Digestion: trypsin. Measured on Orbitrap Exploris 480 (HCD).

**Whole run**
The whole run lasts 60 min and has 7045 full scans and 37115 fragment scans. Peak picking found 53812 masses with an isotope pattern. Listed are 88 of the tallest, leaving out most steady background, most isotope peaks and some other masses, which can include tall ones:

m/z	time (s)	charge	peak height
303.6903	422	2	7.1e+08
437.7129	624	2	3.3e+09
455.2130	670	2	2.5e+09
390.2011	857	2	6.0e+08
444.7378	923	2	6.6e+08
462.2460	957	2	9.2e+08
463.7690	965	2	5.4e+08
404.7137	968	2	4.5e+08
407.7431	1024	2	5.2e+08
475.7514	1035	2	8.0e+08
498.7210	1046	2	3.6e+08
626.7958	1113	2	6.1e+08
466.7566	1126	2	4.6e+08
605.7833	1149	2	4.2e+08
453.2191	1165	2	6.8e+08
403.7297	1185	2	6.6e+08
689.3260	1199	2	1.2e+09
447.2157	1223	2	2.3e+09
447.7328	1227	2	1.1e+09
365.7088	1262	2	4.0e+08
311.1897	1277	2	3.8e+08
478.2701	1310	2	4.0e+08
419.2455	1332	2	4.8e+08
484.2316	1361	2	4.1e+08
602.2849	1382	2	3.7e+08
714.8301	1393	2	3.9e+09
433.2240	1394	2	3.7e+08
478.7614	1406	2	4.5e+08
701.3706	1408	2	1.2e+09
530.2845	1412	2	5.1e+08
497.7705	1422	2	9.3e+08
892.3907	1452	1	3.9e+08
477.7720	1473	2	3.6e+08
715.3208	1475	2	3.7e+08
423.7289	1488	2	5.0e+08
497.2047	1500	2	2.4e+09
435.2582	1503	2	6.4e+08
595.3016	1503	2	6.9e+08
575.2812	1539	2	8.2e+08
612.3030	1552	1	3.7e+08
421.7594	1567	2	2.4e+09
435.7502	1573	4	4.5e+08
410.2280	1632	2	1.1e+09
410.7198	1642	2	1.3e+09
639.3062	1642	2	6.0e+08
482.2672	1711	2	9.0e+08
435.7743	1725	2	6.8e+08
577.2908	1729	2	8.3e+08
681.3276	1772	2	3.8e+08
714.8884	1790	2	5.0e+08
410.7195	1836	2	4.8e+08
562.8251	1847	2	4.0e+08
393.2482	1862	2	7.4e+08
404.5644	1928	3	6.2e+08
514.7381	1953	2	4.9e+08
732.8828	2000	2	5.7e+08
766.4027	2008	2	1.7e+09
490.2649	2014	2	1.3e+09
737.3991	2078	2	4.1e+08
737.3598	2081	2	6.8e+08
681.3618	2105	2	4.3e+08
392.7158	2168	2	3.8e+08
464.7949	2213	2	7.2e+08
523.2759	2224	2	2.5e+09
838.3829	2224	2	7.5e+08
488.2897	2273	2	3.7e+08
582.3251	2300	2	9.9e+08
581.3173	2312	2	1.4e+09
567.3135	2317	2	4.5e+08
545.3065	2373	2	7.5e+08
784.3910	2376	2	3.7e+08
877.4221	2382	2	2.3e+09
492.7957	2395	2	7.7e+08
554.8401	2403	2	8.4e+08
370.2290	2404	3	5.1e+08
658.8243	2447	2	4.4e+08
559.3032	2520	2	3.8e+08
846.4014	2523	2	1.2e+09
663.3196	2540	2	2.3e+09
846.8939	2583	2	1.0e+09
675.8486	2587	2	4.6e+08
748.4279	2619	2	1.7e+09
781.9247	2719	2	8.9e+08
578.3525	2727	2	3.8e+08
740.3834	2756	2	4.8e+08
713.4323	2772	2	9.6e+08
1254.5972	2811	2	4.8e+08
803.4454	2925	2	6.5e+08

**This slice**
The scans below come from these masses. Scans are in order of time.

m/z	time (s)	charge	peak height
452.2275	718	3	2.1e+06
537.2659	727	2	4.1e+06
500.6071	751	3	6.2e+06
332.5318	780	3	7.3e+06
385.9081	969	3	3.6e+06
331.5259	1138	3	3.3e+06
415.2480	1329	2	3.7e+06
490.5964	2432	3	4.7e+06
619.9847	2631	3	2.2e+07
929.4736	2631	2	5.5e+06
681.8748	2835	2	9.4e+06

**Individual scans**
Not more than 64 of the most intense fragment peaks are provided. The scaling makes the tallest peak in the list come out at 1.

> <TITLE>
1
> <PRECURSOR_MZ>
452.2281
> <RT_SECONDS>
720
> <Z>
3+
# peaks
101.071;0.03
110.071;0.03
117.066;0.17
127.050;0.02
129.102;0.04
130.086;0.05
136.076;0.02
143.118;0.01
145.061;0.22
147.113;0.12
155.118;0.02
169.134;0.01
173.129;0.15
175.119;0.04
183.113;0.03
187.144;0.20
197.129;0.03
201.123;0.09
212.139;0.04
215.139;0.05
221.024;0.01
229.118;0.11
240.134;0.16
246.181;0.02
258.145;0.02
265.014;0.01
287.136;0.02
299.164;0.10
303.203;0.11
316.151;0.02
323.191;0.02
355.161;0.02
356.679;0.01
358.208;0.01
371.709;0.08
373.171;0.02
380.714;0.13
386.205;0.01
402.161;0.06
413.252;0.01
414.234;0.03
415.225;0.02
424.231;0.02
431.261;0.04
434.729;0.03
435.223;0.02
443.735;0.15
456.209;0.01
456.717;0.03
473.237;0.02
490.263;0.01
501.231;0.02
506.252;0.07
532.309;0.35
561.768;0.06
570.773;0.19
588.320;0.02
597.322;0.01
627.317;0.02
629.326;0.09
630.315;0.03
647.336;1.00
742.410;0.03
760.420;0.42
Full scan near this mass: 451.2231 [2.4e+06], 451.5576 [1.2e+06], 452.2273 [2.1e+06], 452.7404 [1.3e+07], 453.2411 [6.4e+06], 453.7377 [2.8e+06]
Best candidate: TLEVAEDHRER
Posterior probability: 0.99
Fragment matches:
187.144  a2
570.773  y9(2+)
299.164  y4(2+)
506.252  y8(2+)
561.768  y9-H2O(2+)
215.139  b2
175.119  y1
456.717  y7(2+)
197.129  b2-H2O
110.071  Imm-H
627.317  y10(2+)
287.136  y2-NH3
356.679  y5(2+)
597.322  y4

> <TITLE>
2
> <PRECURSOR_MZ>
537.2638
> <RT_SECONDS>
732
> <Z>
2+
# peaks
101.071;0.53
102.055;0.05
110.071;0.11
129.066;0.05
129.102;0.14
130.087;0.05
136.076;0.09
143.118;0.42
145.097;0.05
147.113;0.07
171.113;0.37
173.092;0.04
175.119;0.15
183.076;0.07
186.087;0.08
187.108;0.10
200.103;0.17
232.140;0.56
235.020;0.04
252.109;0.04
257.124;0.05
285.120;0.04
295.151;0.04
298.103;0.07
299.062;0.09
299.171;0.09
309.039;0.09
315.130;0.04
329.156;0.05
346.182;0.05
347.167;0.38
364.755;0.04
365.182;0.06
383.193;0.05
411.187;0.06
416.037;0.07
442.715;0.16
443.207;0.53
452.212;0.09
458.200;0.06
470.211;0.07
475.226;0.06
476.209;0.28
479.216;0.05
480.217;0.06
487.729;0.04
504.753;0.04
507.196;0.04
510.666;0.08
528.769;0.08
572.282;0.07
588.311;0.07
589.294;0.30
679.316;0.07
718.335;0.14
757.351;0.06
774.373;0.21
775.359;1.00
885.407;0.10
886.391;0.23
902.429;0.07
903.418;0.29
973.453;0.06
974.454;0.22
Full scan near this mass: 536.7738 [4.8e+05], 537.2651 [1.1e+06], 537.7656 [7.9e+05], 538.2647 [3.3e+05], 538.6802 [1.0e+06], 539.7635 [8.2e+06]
Best candidate: no confident match
Some peaks fit a peptide that may have been co-isolated: VAQGELENGR, charge 2, m/z 536.77; its peaks: b2 171.113, y1 175.119, y2 232.140, b3 299.171, y3 346.182, y4 475.226, y5 588.311, y7 774.373, y8 902.429

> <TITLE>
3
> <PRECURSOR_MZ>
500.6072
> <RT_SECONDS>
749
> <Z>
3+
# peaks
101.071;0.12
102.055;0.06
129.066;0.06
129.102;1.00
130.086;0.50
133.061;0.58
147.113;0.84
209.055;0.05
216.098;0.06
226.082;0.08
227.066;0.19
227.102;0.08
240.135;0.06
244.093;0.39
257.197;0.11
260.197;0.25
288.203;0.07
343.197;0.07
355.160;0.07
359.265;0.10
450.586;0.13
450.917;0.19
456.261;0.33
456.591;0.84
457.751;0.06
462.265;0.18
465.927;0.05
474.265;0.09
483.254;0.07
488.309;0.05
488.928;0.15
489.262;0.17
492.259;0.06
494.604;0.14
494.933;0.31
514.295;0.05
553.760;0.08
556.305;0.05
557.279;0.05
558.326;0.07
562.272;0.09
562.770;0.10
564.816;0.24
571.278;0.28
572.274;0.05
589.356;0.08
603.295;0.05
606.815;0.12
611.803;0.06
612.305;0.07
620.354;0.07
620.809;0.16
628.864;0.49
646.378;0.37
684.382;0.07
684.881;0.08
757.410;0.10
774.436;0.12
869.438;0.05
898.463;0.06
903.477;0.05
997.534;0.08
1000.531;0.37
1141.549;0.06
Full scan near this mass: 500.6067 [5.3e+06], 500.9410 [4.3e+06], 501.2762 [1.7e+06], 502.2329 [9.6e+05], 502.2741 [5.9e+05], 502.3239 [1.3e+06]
Best candidate: DQKKPEQGTEVLK
Posterior probability: 0.99
Fragment matches:
129.102  y1-H2O
147.113  y1
130.086  y1-NH3
628.864  y11(2+)
244.093  b2
646.378  y6
1000.531  y9
494.933  precursor-NH3(3+)
571.278  b10(2+)
260.197  y2
564.816  y10(2+)
227.066  b2-NH3
462.265  y12(3+)
620.809  b11(2+)
494.604  precursor-H2O(3+)
774.436  y7
101.071  Imm-Q
257.197  int KK
562.770  b10-NH3(2+)
757.410  y7-NH3
359.265  y3
562.272  b10-H2O(2+)
227.102  int PE
589.356  y5
226.082  b2-H2O
684.881  y12-NH3(2+) iso1
620.354  y11-NH3(2+)
612.305  b11-NH3(2+)
483.254  b4-NH3
684.382  y12-NH3(2+)
355.160  b3-NH3
492.259  y9-NH3(2+)
102.055  Imm-E
611.803  b11-H2O(2+)
1141.549  b10
216.098  a2
488.309  y4
903.477  y8
556.305  y10-NH3(2+)

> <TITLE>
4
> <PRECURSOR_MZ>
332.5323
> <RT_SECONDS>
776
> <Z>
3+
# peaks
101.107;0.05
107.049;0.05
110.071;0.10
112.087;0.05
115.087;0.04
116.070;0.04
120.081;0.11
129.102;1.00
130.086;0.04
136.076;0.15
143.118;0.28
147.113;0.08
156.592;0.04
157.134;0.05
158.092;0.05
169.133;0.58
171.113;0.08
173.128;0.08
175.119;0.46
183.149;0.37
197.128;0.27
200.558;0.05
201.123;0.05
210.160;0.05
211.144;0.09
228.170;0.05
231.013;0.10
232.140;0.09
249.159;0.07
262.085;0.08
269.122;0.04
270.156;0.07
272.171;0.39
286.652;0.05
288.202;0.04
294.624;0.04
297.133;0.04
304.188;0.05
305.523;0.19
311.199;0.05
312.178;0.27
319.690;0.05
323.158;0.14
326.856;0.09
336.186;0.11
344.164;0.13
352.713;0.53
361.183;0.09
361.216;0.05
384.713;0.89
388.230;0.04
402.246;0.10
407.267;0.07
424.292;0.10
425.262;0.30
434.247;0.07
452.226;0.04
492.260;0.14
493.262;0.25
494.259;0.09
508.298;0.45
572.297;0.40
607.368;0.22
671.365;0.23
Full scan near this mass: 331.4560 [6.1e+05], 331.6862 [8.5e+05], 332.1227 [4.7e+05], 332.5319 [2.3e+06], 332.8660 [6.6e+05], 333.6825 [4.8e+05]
Best candidate: KVPVM(ox)IHR
Posterior probability: 0.99
Fragment matches:
384.713  y6(2+)
352.713  y6-CH4SO(2+)
175.119  y1
508.298  y4-CH4SO
572.297  y4
425.262  y3
312.178  y2
671.365  y5
607.368  y5-CH4SO
344.164  int PVM(ox)
336.186  y5(2+)
110.071  Imm-H
424.292  b4
402.246  y7-CH4SO(2+)
211.144  b2-NH3
326.856  precursor-NH3(3+)
407.267  b4-NH3
434.247  y7(2+)
101.107  a1
228.170  b2
286.652  y4(2+)
112.087  Imm-R-NH3
158.092  y1-NH3
210.160  b2-H2O
311.199  precursor-CH4SO(3+)
304.188  y5-CH4SO(2+)
156.592  y2(2+)

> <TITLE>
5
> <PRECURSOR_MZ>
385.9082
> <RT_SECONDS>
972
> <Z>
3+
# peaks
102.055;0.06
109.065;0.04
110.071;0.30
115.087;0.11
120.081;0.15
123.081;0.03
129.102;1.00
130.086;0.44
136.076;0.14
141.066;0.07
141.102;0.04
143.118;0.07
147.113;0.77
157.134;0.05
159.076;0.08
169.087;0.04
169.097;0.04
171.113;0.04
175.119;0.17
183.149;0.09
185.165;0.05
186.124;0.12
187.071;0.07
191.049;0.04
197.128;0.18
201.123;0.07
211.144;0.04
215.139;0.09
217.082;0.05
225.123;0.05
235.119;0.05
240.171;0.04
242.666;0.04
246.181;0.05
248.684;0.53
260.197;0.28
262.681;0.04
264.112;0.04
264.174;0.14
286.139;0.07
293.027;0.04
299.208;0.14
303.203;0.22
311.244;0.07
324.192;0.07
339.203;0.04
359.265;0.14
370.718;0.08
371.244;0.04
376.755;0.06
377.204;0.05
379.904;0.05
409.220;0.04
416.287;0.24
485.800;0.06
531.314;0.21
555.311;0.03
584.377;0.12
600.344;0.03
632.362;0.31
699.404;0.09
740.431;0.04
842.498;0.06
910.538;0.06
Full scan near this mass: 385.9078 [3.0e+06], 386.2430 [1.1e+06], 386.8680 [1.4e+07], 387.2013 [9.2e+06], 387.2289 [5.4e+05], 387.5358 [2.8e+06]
Best candidate: GKKPITDLGVK
Posterior probability: 0.99
Fragment matches:
129.102  y1-H2O
147.113  y1
130.086  y1-NH3
632.362  y6
416.287  y4
303.203  y3
531.314  y5
186.124  b2
370.718  b7(2+)
286.139  int DLG
842.498  y8
910.538  b9
485.800  y9(2+)
246.181  y2
379.904  precursor-H2O(3+)
740.431  b7
262.681  b5(2+)
169.097  b2-NH3

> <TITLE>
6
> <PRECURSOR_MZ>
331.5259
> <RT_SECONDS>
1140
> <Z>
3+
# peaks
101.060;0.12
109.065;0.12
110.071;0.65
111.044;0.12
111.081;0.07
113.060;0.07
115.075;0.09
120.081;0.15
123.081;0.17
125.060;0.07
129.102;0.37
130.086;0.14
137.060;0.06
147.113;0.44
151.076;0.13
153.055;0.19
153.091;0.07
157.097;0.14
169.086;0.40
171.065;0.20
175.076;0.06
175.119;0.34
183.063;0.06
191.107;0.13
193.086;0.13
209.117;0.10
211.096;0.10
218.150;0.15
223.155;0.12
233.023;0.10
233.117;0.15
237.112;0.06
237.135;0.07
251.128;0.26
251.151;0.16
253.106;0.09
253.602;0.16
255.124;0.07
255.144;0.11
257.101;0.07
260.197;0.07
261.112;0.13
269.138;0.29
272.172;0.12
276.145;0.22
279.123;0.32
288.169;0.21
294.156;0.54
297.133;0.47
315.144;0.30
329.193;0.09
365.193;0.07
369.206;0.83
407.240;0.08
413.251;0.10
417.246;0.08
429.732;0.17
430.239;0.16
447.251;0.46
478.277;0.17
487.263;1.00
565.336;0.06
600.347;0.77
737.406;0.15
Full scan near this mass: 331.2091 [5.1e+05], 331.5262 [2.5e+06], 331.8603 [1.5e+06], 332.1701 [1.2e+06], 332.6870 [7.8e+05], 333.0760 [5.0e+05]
Best candidate: VGVHLGSAPR
Posterior probability: 0.99
Fragment matches:
487.263  y5
369.206  y7(2+)
600.347  y6
110.071  Imm-H
294.156  int GVH
447.251  y9(2+)
129.102  a2
175.119  y1
430.239  y4
737.406  y7
157.097  b2
272.172  y2
255.144  y2-NH3
407.240  int GVHL

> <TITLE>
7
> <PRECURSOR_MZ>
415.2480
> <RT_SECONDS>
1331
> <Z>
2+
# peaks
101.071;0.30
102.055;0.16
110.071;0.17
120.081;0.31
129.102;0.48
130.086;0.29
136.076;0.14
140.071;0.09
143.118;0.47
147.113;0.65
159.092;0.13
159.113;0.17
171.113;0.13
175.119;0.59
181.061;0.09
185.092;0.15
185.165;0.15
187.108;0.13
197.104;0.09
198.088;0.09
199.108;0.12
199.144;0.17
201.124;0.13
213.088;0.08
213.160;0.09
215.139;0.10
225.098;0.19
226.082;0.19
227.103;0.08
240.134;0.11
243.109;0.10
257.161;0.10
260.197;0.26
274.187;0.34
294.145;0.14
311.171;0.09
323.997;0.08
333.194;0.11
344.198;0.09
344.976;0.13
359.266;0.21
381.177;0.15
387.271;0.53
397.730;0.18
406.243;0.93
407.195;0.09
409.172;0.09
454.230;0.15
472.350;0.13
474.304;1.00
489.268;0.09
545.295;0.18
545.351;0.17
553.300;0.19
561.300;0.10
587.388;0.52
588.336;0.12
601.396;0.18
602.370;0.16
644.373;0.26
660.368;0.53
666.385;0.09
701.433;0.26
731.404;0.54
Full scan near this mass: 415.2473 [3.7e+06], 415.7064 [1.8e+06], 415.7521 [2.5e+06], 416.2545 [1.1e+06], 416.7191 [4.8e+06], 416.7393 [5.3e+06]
Best candidate: QNLSIVR
Posterior probability: 0.98
Fragment matches:
474.304  y4
406.243  precursor-H2O(2+)
175.119  y1
387.271  y3
587.388  y5
274.187  y2
101.071  a1
701.433  y6
226.082  b2-NH3
225.098  b2-H2O
257.161  y2-NH3
243.109  b2

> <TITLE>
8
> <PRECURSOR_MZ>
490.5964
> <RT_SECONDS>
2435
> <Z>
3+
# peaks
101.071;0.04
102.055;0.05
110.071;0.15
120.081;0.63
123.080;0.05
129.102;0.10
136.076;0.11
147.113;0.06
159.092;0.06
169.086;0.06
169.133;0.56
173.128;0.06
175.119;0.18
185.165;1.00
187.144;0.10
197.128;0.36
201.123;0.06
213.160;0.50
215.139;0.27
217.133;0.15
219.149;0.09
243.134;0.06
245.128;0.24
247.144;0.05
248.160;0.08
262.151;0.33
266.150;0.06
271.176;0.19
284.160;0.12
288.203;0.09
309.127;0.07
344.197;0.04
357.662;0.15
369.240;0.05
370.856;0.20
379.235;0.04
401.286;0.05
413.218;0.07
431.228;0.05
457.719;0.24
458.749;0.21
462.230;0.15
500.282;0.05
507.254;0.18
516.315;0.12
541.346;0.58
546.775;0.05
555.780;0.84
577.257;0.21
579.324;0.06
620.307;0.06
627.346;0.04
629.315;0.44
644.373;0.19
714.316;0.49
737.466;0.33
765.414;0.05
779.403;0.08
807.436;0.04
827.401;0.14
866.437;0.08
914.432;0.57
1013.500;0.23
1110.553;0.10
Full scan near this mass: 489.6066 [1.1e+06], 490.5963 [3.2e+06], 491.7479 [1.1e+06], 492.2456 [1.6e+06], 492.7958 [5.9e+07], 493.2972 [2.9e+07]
Best candidate: IVFPVSIHDAESR
Posterior probability: 0.99
Fragment matches:
185.165  a2
555.780  y10(2+)
120.081  Imm-F
914.432  y8
169.133  int PV-CO
213.160  b2
714.316  y6
629.315  y11(2+)
197.128  int PV
262.151  y2
457.719  y8(2+)
245.128  int FP
1013.500  y9
577.257  y5
370.856  y10(3+)
175.119  y1
507.254  y9(2+)
357.662  y6(2+)
110.071  Imm-H
217.133  int FP-CO
462.230  y4
827.401  y7
284.160  int PVS
1110.553  y10
219.149  int VF-CO
266.150  int PVS-H2O
201.123  int SI
620.307  y11-H2O(2+)
173.128  int SI-CO
546.775  y10-H2O(2+)
102.055  Imm-E
431.228  int FPVS
247.144  int VF
344.197  int VFP

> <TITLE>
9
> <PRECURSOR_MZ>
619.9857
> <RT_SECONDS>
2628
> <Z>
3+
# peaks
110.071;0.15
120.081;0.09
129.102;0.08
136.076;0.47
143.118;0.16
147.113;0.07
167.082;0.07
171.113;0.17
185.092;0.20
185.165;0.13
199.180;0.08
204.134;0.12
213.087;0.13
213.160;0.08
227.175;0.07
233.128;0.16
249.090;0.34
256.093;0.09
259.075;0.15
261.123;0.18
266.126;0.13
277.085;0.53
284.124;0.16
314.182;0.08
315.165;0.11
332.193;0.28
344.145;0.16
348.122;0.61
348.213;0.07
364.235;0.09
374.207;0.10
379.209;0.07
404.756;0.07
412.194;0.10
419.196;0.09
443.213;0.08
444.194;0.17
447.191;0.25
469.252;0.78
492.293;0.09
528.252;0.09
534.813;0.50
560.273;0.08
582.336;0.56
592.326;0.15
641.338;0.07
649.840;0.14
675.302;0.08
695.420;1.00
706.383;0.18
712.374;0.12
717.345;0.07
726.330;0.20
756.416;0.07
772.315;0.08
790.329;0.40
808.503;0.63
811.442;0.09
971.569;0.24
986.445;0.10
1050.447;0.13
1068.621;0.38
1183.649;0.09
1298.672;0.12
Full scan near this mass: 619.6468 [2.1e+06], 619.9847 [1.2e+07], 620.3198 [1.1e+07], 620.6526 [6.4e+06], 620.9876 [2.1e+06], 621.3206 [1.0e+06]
Best candidate: M(ox)EAVLDDPYILIHQGK
Posterior probability: 0.99
Fragment matches:
695.420  y6
469.252  y4
808.503  y7
348.122  b3
582.336  y5
277.085  b2
534.813  y9(2+)
136.076  Imm-Y
790.329  b7
1068.621  y9
249.090  a2
332.193  y3
447.191  b4
971.569  y8
726.330  b7-CH4SO
706.383  y12(2+)
261.123  int PY
171.113  int AV
284.124  b3-CH4SO
233.128  int PY-CO
143.118  int AV-CO
344.145  int LDD
259.075  b2-H2O
592.326  y10(2+)
110.071  Imm-H
649.840  y11(2+)
266.126  int HQ
185.165  int VL-CO
1050.447  b9
213.087  b2-CH4SO
204.134  y2
1298.672  y11
315.165  y3-NH3
374.207  int PYI
986.445  b9-CH4SO
419.196  a4
364.235  int LIH
1183.649  y10
492.293  int LIHQ
560.273  b5
129.102  y1-H2O
213.160  int VL
199.180  int IL-CO
675.302  b6
314.182  y3-H2O
443.213  int VLDD
772.315  b7-H2O
348.213  y6(2+)
404.756  y7(2+)
147.113  y1
379.209  int IHQ
227.175  int IL

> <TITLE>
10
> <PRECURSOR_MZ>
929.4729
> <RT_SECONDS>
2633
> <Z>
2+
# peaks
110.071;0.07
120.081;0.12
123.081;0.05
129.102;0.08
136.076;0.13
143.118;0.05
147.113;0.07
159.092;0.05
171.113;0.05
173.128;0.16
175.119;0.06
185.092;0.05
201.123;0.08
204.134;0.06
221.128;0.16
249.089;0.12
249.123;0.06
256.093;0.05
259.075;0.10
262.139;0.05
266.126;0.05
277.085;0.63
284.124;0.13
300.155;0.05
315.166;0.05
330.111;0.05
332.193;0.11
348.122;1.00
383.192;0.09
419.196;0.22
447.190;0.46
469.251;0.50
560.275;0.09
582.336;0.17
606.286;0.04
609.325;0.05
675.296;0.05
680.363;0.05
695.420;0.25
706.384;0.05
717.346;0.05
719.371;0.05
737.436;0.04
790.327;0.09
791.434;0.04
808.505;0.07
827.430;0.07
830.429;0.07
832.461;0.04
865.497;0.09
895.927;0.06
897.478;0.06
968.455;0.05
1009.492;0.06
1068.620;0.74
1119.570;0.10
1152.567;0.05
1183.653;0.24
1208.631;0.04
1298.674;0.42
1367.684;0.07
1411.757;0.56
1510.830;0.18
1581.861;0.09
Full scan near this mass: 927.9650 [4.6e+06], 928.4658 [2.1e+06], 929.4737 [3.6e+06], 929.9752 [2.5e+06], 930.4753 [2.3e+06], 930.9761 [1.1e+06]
The same neutral mass as scan 9, at another charge and at about the same time. The peaks in common include scan 9's y4, y5, y6, y7, y9, y10, y11 and y12(2+).
Best candidate: M(ox)EAVLDDPYILIHQGK
Posterior probability: 0.99
Fragment matches:
348.122  b3
1068.620  y9
277.085  b2
1411.757  y12
469.251  y4
447.190  b4
1298.674  y11
695.420  y6
1183.653  y10
419.196  a4
1510.830  y13
582.336  y5
136.076  Imm-Y
284.124  b3-CH4SO
249.089  a2
332.193  y3
259.075  b2-H2O
383.192  b4-CH4SO
790.327  b7
560.275  b5
1581.861  y14
129.102  y1-H2O
808.505  y7
147.113  y1
110.071  Imm-H
204.134  y2
897.478  precursor-CH4SO(2+)
675.296  b6
315.166  y3-NH3
330.111  b3-H2O
266.126  int HQ
143.118  int AV-CO
171.113  int AV
706.384  y12(2+)
300.155  int EAV
737.436  int PYILIH
791.434  y14(2+)

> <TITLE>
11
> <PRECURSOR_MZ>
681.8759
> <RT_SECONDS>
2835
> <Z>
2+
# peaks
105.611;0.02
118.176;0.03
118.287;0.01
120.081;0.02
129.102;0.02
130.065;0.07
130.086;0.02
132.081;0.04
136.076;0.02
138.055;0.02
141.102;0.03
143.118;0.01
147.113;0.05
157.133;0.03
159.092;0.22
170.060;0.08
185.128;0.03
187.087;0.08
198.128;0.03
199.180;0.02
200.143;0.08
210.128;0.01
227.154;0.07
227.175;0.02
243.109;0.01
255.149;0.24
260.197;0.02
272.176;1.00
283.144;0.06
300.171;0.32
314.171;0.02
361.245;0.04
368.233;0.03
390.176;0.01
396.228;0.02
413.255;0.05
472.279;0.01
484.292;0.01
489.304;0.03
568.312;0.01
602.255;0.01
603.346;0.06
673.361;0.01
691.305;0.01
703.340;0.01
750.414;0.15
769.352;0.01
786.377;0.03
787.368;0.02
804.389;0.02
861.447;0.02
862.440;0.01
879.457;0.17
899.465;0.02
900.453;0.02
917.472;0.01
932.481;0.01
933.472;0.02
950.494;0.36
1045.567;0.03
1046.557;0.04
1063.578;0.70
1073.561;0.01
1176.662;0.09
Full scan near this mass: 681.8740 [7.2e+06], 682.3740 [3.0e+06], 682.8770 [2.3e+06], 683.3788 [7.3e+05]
Best candidate: WILAEFNQTIK
Posterior probability: 0.99
Fragment matches:
272.176  a2
1063.578  y9
950.494  y8
300.171  b2
159.092  Imm-W
879.457  y7
750.414  y6
1176.662  y10
603.346  y5
413.255  b3
147.113  y1
361.245  y3
1046.557  y9-NH3
185.128  int LA
1045.567  y9-H2O
489.304  y4
157.133  int LA-CO
120.081  Imm-F
861.447  y7-H2O
129.102  y1-H2O
130.086  y1-NH3
199.180  int IL-CO
260.197  y2
314.171  int LAE
933.472  y8-NH3
227.175  int IL
673.361  precursor-NH3(2+)
932.481  y8-H2O
243.109  int NQ
390.176  int FNQ
472.279  y4-NH3
484.292  b4

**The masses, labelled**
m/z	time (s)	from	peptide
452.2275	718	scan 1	TLEVAEDHRER
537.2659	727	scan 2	not assigned
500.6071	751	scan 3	DQKKPEQGTEVLK
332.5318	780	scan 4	KVPVM(ox)IHR
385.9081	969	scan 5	GKKPITDLGVK
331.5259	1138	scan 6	VGVHLGSAPR
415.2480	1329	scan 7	QNLSIVR
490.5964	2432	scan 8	IVFPVSIHDAESR
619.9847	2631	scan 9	M(ox)EAVLDDPYILIHQGK
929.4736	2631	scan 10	M(ox)EAVLDDPYILIHQGK
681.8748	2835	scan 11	WILAEFNQTIK